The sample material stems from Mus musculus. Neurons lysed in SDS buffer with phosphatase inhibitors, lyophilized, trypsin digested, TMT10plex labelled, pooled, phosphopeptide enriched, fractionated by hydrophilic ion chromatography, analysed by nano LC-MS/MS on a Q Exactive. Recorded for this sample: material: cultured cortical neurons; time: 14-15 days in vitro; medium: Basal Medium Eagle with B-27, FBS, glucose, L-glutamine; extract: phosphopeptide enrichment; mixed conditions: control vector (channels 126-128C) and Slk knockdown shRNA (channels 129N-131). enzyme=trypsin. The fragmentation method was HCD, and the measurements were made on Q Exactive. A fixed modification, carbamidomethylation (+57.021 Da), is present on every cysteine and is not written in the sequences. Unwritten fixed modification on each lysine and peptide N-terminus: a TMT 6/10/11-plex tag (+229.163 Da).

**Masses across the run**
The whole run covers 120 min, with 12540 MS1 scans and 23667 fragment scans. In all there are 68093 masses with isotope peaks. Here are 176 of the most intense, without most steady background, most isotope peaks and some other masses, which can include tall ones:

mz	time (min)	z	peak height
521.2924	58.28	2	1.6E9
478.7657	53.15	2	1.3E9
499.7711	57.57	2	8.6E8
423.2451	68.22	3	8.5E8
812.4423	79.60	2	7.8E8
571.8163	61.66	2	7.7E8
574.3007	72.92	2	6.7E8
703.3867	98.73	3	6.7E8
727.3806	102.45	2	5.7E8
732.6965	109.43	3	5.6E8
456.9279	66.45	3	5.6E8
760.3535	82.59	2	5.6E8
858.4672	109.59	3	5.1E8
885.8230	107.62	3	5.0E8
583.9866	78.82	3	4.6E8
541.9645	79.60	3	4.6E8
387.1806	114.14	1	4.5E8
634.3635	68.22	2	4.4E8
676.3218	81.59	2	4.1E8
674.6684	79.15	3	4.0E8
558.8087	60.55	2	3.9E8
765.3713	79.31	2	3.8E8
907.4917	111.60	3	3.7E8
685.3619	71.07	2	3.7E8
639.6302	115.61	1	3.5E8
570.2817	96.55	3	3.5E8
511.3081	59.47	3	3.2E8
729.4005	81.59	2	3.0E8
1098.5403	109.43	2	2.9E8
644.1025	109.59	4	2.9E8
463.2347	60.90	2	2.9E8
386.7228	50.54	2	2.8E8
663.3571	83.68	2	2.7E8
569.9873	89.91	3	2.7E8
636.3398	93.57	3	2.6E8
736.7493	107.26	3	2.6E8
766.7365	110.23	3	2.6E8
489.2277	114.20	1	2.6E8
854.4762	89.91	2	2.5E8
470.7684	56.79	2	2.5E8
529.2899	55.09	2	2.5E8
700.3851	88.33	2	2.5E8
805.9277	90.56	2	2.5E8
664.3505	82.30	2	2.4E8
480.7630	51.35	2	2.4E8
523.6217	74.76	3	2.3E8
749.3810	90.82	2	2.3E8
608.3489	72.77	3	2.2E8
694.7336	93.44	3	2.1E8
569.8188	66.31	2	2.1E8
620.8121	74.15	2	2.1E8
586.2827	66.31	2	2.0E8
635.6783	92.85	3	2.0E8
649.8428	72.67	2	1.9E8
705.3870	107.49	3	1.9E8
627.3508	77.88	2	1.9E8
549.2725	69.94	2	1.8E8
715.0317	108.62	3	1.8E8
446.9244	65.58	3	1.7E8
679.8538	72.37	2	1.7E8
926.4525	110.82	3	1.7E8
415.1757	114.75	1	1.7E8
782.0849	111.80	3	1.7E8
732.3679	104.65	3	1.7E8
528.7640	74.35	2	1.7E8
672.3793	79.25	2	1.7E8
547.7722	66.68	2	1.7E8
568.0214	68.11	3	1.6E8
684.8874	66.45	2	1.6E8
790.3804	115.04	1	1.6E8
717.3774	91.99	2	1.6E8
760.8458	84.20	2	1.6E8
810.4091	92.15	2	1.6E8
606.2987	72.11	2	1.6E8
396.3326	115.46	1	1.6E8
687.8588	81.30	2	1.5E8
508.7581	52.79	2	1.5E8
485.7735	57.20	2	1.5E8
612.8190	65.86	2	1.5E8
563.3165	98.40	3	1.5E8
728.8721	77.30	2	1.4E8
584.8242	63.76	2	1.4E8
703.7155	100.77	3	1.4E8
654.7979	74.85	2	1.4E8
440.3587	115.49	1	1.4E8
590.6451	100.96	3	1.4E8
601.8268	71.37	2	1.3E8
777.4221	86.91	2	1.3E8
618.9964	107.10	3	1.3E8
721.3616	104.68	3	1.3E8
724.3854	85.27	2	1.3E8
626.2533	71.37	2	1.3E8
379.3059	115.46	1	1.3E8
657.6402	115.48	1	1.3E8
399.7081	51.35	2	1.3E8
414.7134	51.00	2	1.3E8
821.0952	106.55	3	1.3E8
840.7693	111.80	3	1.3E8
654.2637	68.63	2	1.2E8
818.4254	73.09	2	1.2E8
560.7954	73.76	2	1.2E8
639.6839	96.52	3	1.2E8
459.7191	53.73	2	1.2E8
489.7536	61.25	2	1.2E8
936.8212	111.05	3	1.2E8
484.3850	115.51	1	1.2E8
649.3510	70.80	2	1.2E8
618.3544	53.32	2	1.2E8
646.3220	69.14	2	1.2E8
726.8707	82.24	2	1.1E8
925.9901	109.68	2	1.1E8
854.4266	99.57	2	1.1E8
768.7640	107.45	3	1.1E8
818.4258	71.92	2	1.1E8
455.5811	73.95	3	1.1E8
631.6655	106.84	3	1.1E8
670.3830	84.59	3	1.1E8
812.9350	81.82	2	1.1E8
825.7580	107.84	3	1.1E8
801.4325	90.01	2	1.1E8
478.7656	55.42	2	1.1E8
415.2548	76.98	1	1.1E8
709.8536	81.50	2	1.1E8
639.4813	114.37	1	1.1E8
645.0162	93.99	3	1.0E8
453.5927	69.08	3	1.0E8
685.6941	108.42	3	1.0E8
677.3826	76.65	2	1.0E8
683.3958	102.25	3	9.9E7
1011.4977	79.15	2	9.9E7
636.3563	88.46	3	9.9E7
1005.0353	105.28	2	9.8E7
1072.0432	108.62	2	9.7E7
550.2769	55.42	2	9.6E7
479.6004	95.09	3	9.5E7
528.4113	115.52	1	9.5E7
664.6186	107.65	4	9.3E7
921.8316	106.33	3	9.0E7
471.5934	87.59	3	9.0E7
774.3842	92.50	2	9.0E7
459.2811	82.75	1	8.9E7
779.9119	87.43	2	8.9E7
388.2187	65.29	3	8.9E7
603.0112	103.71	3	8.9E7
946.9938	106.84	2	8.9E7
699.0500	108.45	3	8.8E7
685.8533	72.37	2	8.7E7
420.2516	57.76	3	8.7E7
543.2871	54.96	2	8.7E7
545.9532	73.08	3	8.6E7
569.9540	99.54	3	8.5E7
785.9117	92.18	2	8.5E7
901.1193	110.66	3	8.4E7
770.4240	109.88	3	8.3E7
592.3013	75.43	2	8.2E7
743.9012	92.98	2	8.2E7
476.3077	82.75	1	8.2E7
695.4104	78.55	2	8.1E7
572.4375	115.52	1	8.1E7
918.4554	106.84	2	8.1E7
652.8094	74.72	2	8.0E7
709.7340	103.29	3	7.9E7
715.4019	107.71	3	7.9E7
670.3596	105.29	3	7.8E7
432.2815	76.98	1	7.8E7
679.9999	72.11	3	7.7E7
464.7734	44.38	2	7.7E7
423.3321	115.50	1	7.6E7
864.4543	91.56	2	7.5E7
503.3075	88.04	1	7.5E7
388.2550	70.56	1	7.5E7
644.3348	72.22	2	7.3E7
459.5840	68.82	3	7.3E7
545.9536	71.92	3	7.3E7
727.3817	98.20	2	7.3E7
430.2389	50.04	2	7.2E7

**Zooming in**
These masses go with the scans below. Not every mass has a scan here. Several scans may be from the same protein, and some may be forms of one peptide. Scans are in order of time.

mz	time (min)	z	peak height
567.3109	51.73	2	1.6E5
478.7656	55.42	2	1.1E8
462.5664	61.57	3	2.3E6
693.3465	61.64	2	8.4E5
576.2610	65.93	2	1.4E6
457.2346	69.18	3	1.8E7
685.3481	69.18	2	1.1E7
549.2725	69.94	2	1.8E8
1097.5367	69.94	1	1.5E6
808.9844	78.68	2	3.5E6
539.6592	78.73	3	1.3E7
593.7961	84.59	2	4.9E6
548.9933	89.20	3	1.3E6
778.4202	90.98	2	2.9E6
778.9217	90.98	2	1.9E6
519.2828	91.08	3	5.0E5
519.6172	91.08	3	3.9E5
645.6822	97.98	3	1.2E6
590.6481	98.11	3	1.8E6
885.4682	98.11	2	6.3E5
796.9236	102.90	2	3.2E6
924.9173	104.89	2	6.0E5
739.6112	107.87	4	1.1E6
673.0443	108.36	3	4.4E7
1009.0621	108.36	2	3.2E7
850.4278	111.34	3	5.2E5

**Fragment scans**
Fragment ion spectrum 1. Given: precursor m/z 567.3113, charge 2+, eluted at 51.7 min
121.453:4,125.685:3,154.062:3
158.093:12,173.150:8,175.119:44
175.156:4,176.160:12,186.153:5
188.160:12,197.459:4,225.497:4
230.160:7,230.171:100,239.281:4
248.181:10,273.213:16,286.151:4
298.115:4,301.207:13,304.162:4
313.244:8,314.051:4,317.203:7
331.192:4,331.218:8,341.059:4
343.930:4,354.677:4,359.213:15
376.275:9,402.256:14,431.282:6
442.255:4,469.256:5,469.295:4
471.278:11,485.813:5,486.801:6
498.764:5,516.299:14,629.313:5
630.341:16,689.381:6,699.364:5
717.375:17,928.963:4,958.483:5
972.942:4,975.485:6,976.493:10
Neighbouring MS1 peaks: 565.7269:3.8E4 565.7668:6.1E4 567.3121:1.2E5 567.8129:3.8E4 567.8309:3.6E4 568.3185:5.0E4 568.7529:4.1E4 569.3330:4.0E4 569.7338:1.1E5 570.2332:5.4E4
Interpretation: ATNNSLER
Confidence in the match: 0.95
Peaks accounted for:
230.171: whole tag
175.119: y1+
717.375: b5+
273.213: a1+
630.341: b4+
402.256: b2+
516.299: b3+
301.207: b1+
158.093: y1-NH3+
689.381: a5+
699.364: b5-H2O+
304.162: y2+
286.151: y2-H2O+

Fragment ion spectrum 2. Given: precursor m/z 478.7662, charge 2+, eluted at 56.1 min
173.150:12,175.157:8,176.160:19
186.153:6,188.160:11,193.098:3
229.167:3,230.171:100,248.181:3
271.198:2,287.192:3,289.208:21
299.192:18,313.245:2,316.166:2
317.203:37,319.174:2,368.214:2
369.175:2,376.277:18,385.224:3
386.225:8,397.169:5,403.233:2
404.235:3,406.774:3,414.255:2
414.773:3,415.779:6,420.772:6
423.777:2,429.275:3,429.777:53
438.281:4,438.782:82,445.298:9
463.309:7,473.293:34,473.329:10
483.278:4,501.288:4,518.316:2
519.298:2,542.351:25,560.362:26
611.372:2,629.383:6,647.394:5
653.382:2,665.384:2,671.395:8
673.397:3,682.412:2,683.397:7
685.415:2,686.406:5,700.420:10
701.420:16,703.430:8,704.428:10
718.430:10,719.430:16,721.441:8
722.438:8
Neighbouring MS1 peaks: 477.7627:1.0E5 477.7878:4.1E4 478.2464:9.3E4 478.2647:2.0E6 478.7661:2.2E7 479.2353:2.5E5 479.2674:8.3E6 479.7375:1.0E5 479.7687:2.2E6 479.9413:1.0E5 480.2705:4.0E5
Interpretation: no peptide assigned

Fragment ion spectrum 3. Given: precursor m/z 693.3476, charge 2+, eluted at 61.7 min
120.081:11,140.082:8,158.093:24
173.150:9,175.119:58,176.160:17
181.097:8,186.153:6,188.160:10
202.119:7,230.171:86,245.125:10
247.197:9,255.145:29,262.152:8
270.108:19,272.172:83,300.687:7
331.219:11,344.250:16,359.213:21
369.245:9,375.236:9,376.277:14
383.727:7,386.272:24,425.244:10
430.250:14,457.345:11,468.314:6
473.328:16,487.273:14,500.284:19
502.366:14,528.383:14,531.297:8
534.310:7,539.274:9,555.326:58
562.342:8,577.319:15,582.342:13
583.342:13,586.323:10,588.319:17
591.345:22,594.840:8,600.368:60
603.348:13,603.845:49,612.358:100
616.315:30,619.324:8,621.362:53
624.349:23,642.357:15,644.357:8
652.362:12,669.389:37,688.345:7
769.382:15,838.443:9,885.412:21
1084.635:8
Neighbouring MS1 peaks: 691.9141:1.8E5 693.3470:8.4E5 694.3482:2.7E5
Interpretation: RVDS[Phospho]PM[Oxidation]LSR
Confidence in the match: 0.99
Peaks accounted for:
230.171: whole tag
600.368: b3+
555.326: y5-CH4SO+
175.119: y1+
669.389: b4-H3PO4+
386.272: b1+
158.093: y1-NH3+
583.342: b3-NH3+
457.345: a2+
245.125: y2-NH3+
375.236: y3+
262.152: y2+
644.357: prec-H3PO4++
619.324: y5+
688.345: y6-H3PO4+
383.727: b5-H3PO4++
468.314: b2-NH3+

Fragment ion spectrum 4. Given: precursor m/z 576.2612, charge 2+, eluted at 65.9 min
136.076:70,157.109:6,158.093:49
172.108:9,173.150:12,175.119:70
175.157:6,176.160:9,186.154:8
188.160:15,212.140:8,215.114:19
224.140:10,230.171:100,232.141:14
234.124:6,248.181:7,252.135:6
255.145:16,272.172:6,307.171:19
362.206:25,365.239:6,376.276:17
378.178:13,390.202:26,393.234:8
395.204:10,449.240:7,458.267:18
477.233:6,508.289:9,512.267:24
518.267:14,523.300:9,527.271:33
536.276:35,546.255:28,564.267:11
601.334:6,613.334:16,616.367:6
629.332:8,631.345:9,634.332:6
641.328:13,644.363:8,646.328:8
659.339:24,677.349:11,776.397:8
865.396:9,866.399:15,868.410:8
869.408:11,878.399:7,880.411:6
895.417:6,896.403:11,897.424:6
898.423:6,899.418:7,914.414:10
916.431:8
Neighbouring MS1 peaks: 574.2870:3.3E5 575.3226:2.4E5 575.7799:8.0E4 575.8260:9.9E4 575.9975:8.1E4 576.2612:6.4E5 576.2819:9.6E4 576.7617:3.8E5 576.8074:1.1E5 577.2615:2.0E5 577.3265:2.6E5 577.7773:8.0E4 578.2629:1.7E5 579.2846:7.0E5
Interpretation: CSS[Phospho]LYGR
Confidence in the match: 0.98
Peaks accounted for:
230.171: whole tag
136.076: imm(Y)
175.119: y1+
158.093: y1-NH3+
527.271: prec-H3PO4++
546.255: b3-H3PO4+
390.202: b1+
362.206: a1+
659.339: b4-H3PO4+
215.114: y2-NH3+
232.141: y2+
378.178: y3-NH3+
395.204: y3+
508.289: y4+
449.240: a2+
477.233: b2+
157.109: y1-H2O+

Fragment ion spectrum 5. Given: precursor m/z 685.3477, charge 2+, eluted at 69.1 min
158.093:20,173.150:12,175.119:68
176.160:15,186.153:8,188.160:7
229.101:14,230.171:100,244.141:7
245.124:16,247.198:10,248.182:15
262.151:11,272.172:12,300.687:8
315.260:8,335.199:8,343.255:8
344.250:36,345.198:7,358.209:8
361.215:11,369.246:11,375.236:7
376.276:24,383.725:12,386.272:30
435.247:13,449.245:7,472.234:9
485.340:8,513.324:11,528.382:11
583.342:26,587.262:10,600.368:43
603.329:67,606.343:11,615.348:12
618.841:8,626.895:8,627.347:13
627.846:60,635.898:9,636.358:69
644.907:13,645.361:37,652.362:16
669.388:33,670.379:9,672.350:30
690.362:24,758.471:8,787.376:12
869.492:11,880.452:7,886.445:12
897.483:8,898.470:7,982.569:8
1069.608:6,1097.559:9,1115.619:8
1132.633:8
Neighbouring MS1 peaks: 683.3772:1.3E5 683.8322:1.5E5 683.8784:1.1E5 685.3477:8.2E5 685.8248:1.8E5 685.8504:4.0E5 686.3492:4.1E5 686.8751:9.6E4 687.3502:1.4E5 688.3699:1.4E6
Relative to scan 3, the neutral mass is about 16.00 Da lighter. The peaks in common include that scan's b1+, b3+, y1+, y2+ and y3+. Shifted by that mass: that scan's y5+ to 603.329.
Interpretation: RVDS[Phospho]PMLSR
Confidence in the match: 0.99
Peaks accounted for:
230.171: whole tag
636.358: prec-H3PO4++
175.119: y1+
603.329: y5+
600.368: b3+
669.388: b4-H3PO4+
386.272: b1+
672.350: y6-H3PO4+
583.342: b3-NH3+
158.093: y1-NH3+
245.124: y2-NH3+
229.101: PM internal
383.725: b5-H3PO4++
787.376: y7-H3PO4+
886.445: y8-H3PO4+
262.151: y2+
358.209: y3-NH3+
897.483: b6-H3PO4+
335.199: b4-H3PO4++
485.340: b2+
375.236: y3+
449.245: b6-H3PO4++
244.141: y2-H2O+

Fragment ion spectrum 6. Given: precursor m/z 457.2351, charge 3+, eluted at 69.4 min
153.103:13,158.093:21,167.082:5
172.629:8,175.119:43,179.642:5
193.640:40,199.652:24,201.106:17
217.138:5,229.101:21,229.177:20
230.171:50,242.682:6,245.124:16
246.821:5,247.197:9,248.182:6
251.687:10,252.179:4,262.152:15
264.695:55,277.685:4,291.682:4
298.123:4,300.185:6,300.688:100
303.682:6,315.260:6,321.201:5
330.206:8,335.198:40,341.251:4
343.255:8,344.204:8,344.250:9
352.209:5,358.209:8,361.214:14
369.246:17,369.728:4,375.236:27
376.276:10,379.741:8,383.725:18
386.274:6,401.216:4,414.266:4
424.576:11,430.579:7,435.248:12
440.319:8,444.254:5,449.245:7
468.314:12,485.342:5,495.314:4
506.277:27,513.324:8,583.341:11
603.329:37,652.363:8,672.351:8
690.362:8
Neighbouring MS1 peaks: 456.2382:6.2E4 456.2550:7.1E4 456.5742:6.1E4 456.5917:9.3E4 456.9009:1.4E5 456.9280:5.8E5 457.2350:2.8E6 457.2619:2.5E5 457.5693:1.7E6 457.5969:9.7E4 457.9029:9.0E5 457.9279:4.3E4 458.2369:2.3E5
Same neutral mass as scan 5, in a different charge state and at about the same time. The peaks in common include scan 5's b1+, b2+, y1+, y2+, y3+ and y5+.
Interpretation: RVDS[Phospho]PMLSR
Confidence in the match: 0.99
Peaks accounted for:
300.688: b3++
230.171: whole tag
175.119: y1+
335.198: b4-H3PO4++
193.640: b1++
603.329: y5+
506.277: y4+
375.236: y3+
229.101: PM internal
158.093: y1-NH3+
383.725: b5-H3PO4++
201.106: PM-CO internal
245.124: y2-NH3+
262.152: y2+
468.314: b2-NH3+
424.576: prec-H3PO4+++
583.341: b3-NH3+
358.209: y3-NH3+
672.351: y6-H3PO4+
449.245: b6-H3PO4++
386.274: b1+
485.342: b2+
291.682: b3-H2O++

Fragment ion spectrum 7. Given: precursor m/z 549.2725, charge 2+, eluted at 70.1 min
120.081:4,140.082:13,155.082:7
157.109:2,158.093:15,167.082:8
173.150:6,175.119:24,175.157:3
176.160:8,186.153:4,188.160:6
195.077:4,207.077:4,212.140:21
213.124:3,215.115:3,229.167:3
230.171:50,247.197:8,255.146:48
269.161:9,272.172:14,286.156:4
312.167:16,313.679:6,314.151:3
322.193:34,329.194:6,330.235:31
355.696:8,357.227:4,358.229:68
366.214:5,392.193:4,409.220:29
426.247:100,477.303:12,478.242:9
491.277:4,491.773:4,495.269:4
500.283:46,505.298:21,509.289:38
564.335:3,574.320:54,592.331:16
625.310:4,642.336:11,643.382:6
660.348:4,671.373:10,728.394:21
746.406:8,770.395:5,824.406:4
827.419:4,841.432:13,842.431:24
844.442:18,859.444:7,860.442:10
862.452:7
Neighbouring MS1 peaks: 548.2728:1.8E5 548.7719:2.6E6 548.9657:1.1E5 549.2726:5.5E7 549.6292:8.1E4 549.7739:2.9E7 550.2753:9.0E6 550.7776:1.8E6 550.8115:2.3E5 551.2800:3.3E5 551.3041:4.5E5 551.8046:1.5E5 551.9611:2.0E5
Interpretation: QFS[Phospho]PGPR
Confidence in the match: 0.99
Peaks accounted for:
426.247: y4+
358.229: b1+
574.320: b3-H3PO4+
230.171: whole tag
255.146: y2-NH3+
500.283: prec-H3PO4++
330.235: a1+
409.220: y4-NH3+
175.119: y1+
728.394: b5-H3PO4+
505.298: b2+
312.167: y3-NH3+
158.093: y1-NH3+
272.172: y2+
477.303: a2+
642.336: y6-H3PO4+
671.373: b4-H3PO4+
155.082: PG internal
329.194: y3+
120.081: imm(F)
495.269: y5-H3PO4+
157.109: y1-H2O+

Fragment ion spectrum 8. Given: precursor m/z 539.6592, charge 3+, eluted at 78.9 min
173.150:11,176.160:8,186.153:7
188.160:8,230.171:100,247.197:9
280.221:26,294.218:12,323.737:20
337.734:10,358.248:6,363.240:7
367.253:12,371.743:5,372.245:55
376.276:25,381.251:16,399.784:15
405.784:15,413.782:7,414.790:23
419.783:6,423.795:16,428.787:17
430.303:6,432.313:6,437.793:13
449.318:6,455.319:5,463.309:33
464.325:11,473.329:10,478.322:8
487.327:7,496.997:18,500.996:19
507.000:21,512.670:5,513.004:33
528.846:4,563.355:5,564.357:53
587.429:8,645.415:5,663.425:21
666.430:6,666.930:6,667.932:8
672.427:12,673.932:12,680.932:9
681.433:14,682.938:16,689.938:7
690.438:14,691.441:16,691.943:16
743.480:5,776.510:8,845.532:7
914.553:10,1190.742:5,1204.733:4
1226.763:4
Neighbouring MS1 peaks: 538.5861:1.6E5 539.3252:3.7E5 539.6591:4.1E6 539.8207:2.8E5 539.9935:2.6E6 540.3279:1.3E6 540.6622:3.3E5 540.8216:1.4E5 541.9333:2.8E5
Interpretation: KSS[Phospho]LVTSK
Confidence in the match: 0.98
Peaks accounted for:
230.171: whole tag
372.245: b3-H3PO4++
564.357: y3+
463.309: y2+
376.276: y1+
507.000: prec-H3PO4+++
663.425: y4+
428.787: b4-H3PO4++
294.218: b1++
337.734: b2++
587.429: b1+
478.322: b5-H3PO4++
776.510: y5+
845.532: y6-H3PO4+
645.415: y4-H2O+
743.480: b3-H3PO4+
528.846: b6-H3PO4++

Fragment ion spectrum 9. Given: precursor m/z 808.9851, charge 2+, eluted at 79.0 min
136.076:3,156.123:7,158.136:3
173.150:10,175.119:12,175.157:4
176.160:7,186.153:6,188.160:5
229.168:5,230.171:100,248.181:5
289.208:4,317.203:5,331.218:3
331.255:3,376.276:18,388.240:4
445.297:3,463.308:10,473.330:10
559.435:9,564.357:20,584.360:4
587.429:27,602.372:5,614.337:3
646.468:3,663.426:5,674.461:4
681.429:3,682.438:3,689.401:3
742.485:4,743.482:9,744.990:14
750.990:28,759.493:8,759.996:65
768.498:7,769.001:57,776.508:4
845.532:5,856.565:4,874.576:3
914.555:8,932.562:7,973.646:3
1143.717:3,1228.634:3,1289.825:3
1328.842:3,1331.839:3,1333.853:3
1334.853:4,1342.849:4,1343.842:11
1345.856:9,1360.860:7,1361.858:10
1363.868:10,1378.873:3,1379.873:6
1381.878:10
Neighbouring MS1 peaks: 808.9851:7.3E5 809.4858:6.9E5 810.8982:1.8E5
Same neutral mass as scan 8, in a different charge state and at about the same time. Shared peaks include that scan's b1+, y1+, y2+, y3+, y4+ and y5+.
Interpretation: KSS[Phospho]LVTSK
Confidence in the match: 0.99
Peaks accounted for:
230.171: whole tag
759.996: prec-H3PO4++
587.429: b1+
564.357: y3+
376.276: y1+
463.308: y2+
559.435: a1+
743.482: b3-H3PO4+
932.562: y7-H3PO4+
663.426: y4+
845.532: y6-H3PO4+
674.461: b2+
856.565: b4-H3PO4+
776.508: y5+
646.468: a2+
445.297: y2-H2O+
1143.717: b7-H3PO4+

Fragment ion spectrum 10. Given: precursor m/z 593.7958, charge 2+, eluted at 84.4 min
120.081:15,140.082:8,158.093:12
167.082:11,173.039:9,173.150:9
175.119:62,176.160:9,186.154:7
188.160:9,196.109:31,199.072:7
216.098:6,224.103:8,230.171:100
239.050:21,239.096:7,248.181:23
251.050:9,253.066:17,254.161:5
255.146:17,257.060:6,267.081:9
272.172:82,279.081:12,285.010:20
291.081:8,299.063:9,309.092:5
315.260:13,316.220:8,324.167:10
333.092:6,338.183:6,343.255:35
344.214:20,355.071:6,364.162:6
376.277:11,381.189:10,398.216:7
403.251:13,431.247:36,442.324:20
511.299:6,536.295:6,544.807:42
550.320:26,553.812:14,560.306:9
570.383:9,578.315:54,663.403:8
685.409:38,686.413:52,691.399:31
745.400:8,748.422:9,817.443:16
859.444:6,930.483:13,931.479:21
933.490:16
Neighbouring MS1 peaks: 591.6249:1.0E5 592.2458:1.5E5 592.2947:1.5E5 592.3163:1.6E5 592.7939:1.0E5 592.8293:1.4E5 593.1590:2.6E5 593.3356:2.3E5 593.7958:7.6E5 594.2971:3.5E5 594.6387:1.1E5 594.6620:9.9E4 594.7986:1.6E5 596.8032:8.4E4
Interpretation: NSFLGS[Phospho]PR
Confidence in the match: 0.99
Peaks accounted for:
230.171: whole tag
272.172: y2+
175.119: y1+
578.315: b3+
544.807: prec-H3PO4++
431.247: b2+
691.399: b4+
550.320: a3+
344.214: b1+
255.146: y2-NH3+
817.443: b6-H3PO4+
120.081: imm(F)
403.251: a2+
158.093: y1-NH3+
560.306: b3-H2O+
748.422: b5+
745.400: y7-H3PO4+
316.220: a1+
663.403: a4+
398.216: y4-H3PO4+
511.299: y5-H3PO4+
254.161: y2-H2O+

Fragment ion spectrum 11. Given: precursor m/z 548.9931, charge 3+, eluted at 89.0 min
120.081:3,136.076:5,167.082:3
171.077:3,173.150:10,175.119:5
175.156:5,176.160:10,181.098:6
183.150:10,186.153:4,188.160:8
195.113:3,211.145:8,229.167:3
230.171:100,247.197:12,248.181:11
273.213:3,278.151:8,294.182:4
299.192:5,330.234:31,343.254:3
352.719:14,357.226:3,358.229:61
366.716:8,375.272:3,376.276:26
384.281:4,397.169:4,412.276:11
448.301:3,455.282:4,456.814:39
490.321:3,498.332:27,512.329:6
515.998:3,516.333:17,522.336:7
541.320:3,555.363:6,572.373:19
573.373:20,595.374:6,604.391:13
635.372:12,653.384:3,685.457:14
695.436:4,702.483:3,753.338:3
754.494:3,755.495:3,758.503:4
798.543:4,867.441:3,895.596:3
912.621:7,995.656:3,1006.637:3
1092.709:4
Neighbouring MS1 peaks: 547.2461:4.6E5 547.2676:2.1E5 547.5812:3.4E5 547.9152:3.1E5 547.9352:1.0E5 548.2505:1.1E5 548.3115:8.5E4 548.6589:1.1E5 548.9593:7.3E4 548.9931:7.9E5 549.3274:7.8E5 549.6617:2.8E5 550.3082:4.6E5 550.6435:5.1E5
Interpretation: QPPT[Phospho]PLLGRK
Confidence in the match: 0.99
Peaks accounted for:
230.171: whole tag
358.229: b1+
456.814: y6++
330.234: a1+
498.332: y7-H3PO4++
376.276: y1+
572.373: y3-NH3+
516.333: prec-H3PO4+++
685.457: y4-NH3+
635.372: b4-H3PO4+
183.150: PL-CO internal
211.145: PL internal
912.621: y6+
798.543: y5-NH3+
455.282: b2+
1092.709: y8-H3PO4+
995.656: y7-H3PO4+
195.113: PP internal
448.301: y6-NH3++
702.483: y4+
895.596: y6-NH3+

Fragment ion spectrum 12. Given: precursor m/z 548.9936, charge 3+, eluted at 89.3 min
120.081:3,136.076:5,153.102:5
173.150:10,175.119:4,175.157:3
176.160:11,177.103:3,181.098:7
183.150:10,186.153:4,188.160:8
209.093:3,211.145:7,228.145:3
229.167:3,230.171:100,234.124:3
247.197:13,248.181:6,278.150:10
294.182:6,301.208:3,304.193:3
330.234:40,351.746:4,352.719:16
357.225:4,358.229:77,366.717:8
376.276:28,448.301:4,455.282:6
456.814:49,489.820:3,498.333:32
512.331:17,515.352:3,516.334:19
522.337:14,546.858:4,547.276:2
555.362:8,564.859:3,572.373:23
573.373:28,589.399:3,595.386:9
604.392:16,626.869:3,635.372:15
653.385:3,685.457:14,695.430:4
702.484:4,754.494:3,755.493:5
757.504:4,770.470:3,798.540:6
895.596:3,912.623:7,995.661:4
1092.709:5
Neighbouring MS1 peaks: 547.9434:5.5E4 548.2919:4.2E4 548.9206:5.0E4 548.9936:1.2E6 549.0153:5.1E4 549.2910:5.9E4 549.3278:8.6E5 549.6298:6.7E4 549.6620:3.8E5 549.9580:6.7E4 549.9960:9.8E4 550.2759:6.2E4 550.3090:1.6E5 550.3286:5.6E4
Same precursor as scan 11 and at about the same time. Shared peaks include that scan's b1+, b2+, y1+, y4+, y6+ and y6++.
Interpretation: QPPT[Phospho]PLLGRK
Confidence in the match: 0.99
Peaks accounted for:
230.171: whole tag
358.229: b1+
456.814: y6++
330.234: a1+
498.333: y7-H3PO4++
376.276: y1+
572.373: y3-NH3+
516.334: prec-H3PO4+++
635.372: b4-H3PO4+
685.457: y4-NH3+
183.150: PL-CO internal
595.386: y9-H3PO4++
912.623: y6+
211.145: PL internal
798.540: y5-NH3+
455.282: b2+
1092.709: y8-H3PO4+
546.858: y8-H3PO4++
351.746: y4++
702.484: y4+
995.661: y7-H3PO4+
448.301: y6-NH3++
895.596: y6-NH3+
589.399: y3+
515.352: y2-NH3+

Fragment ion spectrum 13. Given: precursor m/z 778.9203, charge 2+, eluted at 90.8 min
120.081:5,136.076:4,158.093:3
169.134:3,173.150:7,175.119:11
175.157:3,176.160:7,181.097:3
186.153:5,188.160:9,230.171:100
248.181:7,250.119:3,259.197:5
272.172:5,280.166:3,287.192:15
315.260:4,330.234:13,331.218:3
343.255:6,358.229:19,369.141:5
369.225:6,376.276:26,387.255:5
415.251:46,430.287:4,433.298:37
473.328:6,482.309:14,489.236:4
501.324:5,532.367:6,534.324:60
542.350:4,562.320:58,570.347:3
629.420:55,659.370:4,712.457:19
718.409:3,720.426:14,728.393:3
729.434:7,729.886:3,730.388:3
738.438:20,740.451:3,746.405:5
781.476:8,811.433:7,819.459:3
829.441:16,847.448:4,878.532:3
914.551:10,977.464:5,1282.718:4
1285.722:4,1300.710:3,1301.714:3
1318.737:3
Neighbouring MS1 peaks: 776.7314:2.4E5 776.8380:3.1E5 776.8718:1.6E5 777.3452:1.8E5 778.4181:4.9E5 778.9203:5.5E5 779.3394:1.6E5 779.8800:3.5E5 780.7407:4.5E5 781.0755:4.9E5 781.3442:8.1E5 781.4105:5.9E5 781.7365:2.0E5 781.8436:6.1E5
Interpretation: GAGFPST[Phospho]PVGK with an M+1 precursor
Confidence in the match: 0.99
Peaks accounted for:
230.171: whole tag
534.324: a4+
562.320: b4+
629.420: y4+
415.251: b3+
433.298: y2+
376.276: y1+
712.457: y5-H3PO4+
358.229: b2+
829.441: b7-H3PO4+
287.192: b1+
330.234: a2+
729.434: prec-H3PO4++
532.367: y3+
259.197: a1+
120.081: imm(F)
387.255: a3+
746.405: b6+
659.370: b5+
718.409: a6+
728.393: b6-H2O+

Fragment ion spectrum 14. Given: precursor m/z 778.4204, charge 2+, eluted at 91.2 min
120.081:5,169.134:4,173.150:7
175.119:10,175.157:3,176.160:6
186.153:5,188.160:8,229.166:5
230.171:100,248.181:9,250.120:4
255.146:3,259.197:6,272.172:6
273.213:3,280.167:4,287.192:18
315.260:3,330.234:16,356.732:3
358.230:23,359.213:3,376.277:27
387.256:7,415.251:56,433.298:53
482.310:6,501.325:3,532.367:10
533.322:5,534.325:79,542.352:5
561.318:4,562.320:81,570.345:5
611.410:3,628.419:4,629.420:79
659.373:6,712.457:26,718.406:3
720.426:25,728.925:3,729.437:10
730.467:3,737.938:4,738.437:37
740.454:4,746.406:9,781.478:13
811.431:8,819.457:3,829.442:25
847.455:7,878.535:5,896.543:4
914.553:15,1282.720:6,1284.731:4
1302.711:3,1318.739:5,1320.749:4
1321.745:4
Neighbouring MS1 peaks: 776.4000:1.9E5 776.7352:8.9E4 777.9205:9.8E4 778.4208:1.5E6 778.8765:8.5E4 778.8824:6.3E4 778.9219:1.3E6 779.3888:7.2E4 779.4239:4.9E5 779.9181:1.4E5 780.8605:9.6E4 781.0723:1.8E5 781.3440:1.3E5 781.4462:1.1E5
Interpretation: GAGFPST[Phospho]PVGK
Confidence in the match: 0.98
Peaks accounted for:
230.171: whole tag
562.320: b4+
629.420: y4+
534.325: a4+
415.251: b3+
433.298: y2+
376.277: y1+
712.457: y5-H3PO4+
829.442: b7-H3PO4+
358.230: b2+
287.192: b1+
330.234: a2+
729.437: prec-H3PO4++
532.367: y3+
746.406: b6+
387.256: a3+
659.373: b5+
259.197: a1+
120.081: imm(F)
896.543: y7-H3PO4+
356.732: y5-H3PO4++
718.406: a6+
611.410: y4-H2O+

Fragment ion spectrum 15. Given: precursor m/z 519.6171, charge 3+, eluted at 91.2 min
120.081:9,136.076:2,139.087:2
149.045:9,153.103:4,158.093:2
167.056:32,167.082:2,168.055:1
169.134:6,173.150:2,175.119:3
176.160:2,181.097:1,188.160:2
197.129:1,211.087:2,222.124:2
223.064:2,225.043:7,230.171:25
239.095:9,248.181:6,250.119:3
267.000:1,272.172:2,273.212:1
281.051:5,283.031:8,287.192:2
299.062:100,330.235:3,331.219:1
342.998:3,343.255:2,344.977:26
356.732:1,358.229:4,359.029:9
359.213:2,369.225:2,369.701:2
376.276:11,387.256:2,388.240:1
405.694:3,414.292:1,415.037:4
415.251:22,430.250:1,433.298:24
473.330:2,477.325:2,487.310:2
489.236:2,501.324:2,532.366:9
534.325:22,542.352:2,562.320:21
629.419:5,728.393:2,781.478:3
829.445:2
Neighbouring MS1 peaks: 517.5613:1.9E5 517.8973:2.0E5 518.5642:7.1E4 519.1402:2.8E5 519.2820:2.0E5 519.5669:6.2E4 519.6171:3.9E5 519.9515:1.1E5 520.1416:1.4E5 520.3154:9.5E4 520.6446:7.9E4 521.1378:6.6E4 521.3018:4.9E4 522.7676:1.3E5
Interpretation: GAGFPST[Phospho]PVGK with an M+1 precursor
Confidence in the match: 0.85
Other contenders: GAGFPS[Phospho]TPVGK with an M+1 precursor (prob. 0.10)
Too few site-determining ions to place the modification firmly.
Peaks accounted for, assuming the first:
230.171: whole tag
433.298: y2+
415.251: b3+
534.325: a4+
562.320: b4+
376.276: y1+
532.366: y3+
120.081: imm(F)
629.419: y4+
358.229: b2+
330.235: a2+
287.192: b1+
387.256: a3+
829.445: b7-H3PO4+
728.393: b6-H2O+
356.732: y5-H3PO4++

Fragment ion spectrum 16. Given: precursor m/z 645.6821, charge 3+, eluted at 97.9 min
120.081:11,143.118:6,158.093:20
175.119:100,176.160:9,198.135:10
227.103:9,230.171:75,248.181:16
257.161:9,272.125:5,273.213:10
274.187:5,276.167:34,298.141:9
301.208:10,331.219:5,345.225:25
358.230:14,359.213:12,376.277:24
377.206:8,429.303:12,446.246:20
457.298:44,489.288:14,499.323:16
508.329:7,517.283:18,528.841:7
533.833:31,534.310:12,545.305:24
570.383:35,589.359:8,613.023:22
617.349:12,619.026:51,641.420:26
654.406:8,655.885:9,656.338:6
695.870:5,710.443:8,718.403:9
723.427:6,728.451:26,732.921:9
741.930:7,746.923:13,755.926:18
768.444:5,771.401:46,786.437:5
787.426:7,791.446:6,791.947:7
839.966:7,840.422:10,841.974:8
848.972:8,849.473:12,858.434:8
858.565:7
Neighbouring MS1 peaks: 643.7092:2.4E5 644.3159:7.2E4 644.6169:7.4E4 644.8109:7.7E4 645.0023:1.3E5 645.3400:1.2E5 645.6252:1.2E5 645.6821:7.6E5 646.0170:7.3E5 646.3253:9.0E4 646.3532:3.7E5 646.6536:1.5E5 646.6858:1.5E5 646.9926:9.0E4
Interpretation: AGVLASLRS[Phospho]PEAEAVR
Confidence in the match: 0.99
Peaks accounted for:
175.119: y1+
230.171: whole tag
771.401: y7+
457.298: b3+
570.383: b4+
533.833: b9-H3PO4++
728.451: b6+
641.420: b5+
345.225: y3+
545.305: y5+
613.023: prec-H3PO4+++
158.093: y1-NH3+
499.323: b8++
358.230: b2+
746.923: b13-H3PO4++
429.303: a3+
301.208: b1+
273.213: a1+
840.422: y8-H3PO4+
257.161: y2-NH3+
227.103: PE internal
298.141: PEA internal
710.443: b6-H2O+
656.338: y6-H2O+
272.125: AEA internal
274.187: y2+
695.870: b11++

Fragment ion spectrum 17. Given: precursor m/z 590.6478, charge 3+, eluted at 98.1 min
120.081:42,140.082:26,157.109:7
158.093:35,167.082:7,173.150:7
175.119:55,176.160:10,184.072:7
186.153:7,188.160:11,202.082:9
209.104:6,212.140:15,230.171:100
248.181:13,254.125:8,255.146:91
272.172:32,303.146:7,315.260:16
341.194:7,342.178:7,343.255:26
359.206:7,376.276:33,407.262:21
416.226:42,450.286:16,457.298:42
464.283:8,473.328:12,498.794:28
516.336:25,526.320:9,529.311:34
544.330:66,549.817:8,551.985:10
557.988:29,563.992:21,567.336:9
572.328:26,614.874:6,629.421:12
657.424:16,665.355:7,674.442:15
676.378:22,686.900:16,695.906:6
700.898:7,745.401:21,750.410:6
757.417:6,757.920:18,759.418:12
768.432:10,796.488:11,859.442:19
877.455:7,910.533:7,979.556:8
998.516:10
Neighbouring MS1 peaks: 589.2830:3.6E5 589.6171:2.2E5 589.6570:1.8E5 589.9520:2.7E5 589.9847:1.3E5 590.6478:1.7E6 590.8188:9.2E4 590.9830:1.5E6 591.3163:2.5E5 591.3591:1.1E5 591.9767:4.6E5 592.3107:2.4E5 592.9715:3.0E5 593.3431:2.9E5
Interpretation: LNSIRNS[Phospho]FLGSPR
Confidence in the match: 0.99
Peaks accounted for:
230.171: whole tag
255.146: y2-NH3+
544.330: b3+
175.119: y1+
457.298: b2+
120.081: imm(F)
416.226: y4+
158.093: y1-NH3+
529.311: y5+
272.172: y2+
557.988: prec-H3PO4+++
498.794: b7-H3PO4++
572.328: b8-H3PO4++
343.255: b1+
516.336: a3+
676.378: y6+
407.262: b5++
745.401: y7-H3PO4+
859.442: y8-H3PO4+
315.260: a1+
796.488: b5-NH3+
202.082: NS internal
526.320: b3-H2O+
464.283: b6++
342.178: y3-NH3+
700.898: b11-H3PO4++
184.072: NS-H2O internal
157.109: y1-H2O+
910.533: b6-NH3+
359.206: y3+
341.194: y3-H2O+
665.355: y12-H3PO4++

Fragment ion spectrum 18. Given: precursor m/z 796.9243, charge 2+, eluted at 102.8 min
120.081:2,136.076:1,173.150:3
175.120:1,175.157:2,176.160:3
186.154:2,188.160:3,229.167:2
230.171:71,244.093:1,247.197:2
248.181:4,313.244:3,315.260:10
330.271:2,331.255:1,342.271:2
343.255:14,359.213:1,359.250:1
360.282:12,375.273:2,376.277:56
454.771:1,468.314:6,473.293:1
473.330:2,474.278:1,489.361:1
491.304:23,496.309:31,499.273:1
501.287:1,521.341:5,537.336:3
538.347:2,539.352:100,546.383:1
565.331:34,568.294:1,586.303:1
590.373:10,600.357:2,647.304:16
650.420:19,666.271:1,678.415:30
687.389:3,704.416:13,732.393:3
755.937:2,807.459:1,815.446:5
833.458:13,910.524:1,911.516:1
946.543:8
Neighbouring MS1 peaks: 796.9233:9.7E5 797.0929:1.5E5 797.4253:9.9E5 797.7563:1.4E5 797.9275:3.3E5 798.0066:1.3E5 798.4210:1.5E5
Interpretation: IHS[Phospho]LENVDK
Confidence in the match: 0.99
Peaks accounted for:
230.171: whole tag
376.277: y1+
491.304: y2+
343.255: b1+
833.458: y5+
704.416: y4+
315.260: a1+
590.373: y3+
946.543: y6+
815.446: y5-H2O+
687.389: y4-NH3+
473.293: y2-H2O+
359.250: y1-NH3+
474.278: y2-NH3+

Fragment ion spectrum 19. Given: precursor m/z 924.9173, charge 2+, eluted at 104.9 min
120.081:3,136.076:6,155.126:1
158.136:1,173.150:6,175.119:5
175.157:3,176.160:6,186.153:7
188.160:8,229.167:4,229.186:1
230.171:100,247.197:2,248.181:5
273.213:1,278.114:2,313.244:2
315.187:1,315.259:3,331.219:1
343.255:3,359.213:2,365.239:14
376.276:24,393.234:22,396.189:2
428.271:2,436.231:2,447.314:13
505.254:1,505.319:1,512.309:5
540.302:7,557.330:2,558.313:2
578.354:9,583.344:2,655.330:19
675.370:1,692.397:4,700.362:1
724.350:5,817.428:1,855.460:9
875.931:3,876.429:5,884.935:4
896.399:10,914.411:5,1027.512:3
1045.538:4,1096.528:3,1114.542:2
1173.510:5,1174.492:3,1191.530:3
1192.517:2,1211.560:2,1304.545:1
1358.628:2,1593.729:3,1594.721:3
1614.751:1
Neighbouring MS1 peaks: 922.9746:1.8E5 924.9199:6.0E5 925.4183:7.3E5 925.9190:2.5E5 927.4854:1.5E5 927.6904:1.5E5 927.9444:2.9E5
Interpretation: YFDS[Phospho]GDYNMAK
Confidence in the match: 0.99
Peaks accounted for:
230.171: whole tag
376.276: y1+
393.234: b1+
655.330: b3+
365.239: a1+
447.314: y2+
896.399: b6-H3PO4+
578.354: y3+
855.460: y5+
540.302: b2+
136.076: imm(Y)
512.309: a2+
876.429: prec-H3PO4++ iso1
724.350: b4-H3PO4+
1173.510: b8-H3PO4+
692.397: y4+
875.931: prec-H3PO4++
120.081: imm(F)
1096.528: y8-H3PO4+
1027.512: y7+
1358.628: y10-H3PO4+
1211.560: y9-H3PO4+
278.114: YN internal
675.370: y4-NH3+
505.254: y7-H2O++
1304.545: b9-H3PO4+

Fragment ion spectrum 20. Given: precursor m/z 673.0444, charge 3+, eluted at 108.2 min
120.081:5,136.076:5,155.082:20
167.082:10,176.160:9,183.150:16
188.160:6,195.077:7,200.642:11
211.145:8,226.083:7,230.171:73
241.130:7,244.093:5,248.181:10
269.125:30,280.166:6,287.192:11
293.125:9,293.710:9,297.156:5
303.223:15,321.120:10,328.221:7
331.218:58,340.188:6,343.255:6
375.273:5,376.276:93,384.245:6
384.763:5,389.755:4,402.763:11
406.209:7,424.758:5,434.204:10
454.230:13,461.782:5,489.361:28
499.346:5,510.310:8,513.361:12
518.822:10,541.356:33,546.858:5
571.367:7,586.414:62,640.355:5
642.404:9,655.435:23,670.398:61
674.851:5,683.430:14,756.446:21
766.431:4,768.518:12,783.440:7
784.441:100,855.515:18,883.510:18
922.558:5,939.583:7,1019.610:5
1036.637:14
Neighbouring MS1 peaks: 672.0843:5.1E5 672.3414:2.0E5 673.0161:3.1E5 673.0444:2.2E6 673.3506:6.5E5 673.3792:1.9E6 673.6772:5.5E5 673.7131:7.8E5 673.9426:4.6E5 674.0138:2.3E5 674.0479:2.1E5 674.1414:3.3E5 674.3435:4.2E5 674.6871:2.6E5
Interpretation: TPLENVPGNLS[Phospho]PIK
Confidence in the match: 0.99
Peaks accounted for:
784.441: b5+
376.276: y1+
230.171: whole tag
586.414: y3+
670.398: b4+
331.218: b1+
541.356: b3+
269.125: PGN internal
489.361: y2+
655.435: y4-H3PO4+
756.446: a5+
155.082: PG internal
883.510: b6+
855.515: a6+
183.150: PL-CO internal
303.223: a1+
1036.637: y8-H3PO4+
454.230: PLEN internal
768.518: y5-H3PO4+
513.361: a3+
518.822: y8-H3PO4++
642.404: a4+
293.710: y3++
211.145: PL internal
939.583: y7-H3PO4+
226.083: EN-H2O internal
328.221: y4-H3PO4++
340.188: PLE internal
384.763: y5-H3PO4++
244.093: EN internal
766.431: b5-H2O+

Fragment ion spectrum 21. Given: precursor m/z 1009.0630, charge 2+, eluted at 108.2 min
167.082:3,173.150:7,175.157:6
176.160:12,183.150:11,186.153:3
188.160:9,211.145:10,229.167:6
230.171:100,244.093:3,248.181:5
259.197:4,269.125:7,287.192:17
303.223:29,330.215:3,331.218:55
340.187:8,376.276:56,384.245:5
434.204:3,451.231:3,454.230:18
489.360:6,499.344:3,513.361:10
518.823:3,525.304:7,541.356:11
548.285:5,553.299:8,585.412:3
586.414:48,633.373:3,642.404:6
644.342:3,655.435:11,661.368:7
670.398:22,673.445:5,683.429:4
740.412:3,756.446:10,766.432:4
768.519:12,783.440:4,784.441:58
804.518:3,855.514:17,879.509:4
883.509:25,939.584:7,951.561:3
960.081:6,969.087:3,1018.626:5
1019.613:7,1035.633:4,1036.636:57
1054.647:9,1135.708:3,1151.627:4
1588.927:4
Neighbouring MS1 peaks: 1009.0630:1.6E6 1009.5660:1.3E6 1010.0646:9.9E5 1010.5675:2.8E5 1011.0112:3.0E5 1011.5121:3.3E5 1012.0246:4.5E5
The same neutral mass as scan 20, in a different charge state and at about the same time. The peaks in common include that scan's b1+, b3+, b4+, b5+, b6+, y1+, y2+ and y3+.
Interpretation: TPLENVPGNLS[Phospho]PIK
Confidence in the match: 0.99
Peaks accounted for:
230.171: whole tag
784.441: b5+
1036.636: y8-H3PO4+
376.276: y1+
331.218: b1+
586.414: y3+
303.223: a1+
883.509: b6+
670.398: b4+
454.230: PLEN internal
855.514: a6+
768.519: y5-H3PO4+
655.435: y4-H3PO4+
541.356: b3+
183.150: PL-CO internal
756.446: a5+
513.361: a3+
211.145: PL internal
340.187: PLE internal
553.299: PLENV internal
939.584: y7-H3PO4+
269.125: PGN internal
489.360: y2+
960.081: prec-H3PO4++
642.404: a4+
1588.927: y13-H3PO4+
1151.627: b9+
766.432: b5-H2O+
1135.708: y9-H3PO4+
244.093: EN internal
518.823: y8-H3PO4++

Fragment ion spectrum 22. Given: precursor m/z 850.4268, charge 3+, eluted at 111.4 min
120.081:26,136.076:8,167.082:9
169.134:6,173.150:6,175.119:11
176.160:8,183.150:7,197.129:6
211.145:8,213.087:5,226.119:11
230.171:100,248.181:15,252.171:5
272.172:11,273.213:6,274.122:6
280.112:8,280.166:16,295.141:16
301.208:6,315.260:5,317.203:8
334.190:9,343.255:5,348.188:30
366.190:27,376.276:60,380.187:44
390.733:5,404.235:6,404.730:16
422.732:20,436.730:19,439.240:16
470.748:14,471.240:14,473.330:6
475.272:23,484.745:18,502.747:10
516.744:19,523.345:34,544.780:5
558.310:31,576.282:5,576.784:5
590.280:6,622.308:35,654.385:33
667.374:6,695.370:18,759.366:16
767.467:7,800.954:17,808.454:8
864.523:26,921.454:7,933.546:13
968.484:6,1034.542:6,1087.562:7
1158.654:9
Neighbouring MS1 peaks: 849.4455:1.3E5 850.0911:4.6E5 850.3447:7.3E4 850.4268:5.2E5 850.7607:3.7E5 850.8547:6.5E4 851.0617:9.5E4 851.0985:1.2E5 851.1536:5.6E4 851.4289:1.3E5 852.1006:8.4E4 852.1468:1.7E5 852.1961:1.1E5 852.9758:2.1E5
Interpretation: SSAM[Oxidation]HLCFLPQS[Phospho]PLMFK with an M+1 precursor
Confidence in the match: 0.99
Peaks accounted for:
230.171: whole tag
376.276: y1+
380.187: b5++
622.308: b4+
523.345: y2+
654.385: y3+
558.310: b4-CH4SO+
864.523: y5+
120.081: imm(F)
475.272: b3+
436.730: b6++
516.744: b7++
695.370: b5-CH4SO+
759.366: b5+
933.546: y6-H3PO4+
1158.654: y8-H3PO4+
317.203: b1+
808.454: b6-CH4SO+
767.467: y4+
968.484: b7-CH4SO+
590.280: b8++
404.235: b2+

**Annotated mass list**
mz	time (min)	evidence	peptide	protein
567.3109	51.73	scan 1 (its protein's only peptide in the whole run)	ATNNSLER	Usp5 (rests on one peptide)
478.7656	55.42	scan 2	unlabelled	-
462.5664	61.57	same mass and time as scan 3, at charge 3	RVDS[Phospho]PM[Oxidation]LSR	Brsk1
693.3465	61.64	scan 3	RVDS[Phospho]PM[Oxidation]LSR	Brsk1
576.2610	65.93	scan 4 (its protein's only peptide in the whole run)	CSS[Phospho]LYGR	Tspan4 (rests on one peptide)
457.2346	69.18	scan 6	RVDS[Phospho]PMLSR	Brsk1
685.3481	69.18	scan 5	RVDS[Phospho]PMLSR	Brsk1
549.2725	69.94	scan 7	QFS[Phospho]PGPR	Nbea
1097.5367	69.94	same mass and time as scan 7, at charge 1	QFS[Phospho]PGPR	Nbea
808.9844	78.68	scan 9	KSS[Phospho]LVTSK	Ensa
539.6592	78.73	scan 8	KSS[Phospho]LVTSK	Ensa
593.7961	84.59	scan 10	NSFLGS[Phospho]PR	Brsk1 (or a close relative)
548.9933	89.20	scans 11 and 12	QPPT[Phospho]PLLGRK	Sptbn4
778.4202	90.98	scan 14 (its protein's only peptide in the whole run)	GAGFPST[Phospho]PVGK	Lsm14b (rests on one peptide)
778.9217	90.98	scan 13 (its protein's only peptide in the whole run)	GAGFPST[Phospho]PVGK with an M+1 precursor	Lsm14b (rests on one peptide)
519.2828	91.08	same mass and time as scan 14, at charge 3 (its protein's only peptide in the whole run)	GAGFPST[Phospho]PVGK	Lsm14b (rests on one peptide)
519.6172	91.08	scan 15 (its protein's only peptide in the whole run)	GAGFPST[Phospho]PVGK with an M+1 precursor (site uncertain)	Lsm14b (rests on one peptide)
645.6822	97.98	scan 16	AGVLASLRS[Phospho]PEAEAVR	Sptbn4
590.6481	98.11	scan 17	LNSIRNS[Phospho]FLGSPR	Brsk1
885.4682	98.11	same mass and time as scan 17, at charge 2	LNSIRNS[Phospho]FLGSPR	Brsk1
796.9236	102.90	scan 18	IHS[Phospho]LENVDK	Sptbn4
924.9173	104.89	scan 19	YFDS[Phospho]GDYNMAK	Ensa (or a close relative)
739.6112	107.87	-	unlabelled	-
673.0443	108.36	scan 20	TPLENVPGNLS[Phospho]PIK	Nbea
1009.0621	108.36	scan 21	TPLENVPGNLS[Phospho]PIK	Nbea
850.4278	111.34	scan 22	SSAM[Oxidation]HLCFLPQS[Phospho]PLMFK with an M+1 precursor	Nbea

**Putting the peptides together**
- Scans 3, 5, 6, 10 and 17: 3 peptides of Serine/threonine-protein kinase BRSK1 (Brsk1, Q5RJI5). These scans cover residues 381-389 and 553-565 of its 778 residues. 1 of the peptides could also come from a close relative.
- Scans 7, 20, 21 and 22: 3 peptides of Neurobeachin (Nbea, Q9EPN1). These scans cover residues 1309-1315, 1509-1522 and 2554-2570 of its 2936 residues.
- Scans 8, 9 and 19: 2 peptides of Alpha-endosulfine (Ensa, P60840). These scans cover residues 64-74 and 107-114 of its 121 residues. 1 of the peptides could also come from a close relative.
- Scans 11, 12, 16 and 18: 3 peptides of Spectrin beta chain (Sptbn4, Q8VIE5). These scans cover residues 118-126, 1574-1589 and 2119-2128 of its 2561 residues.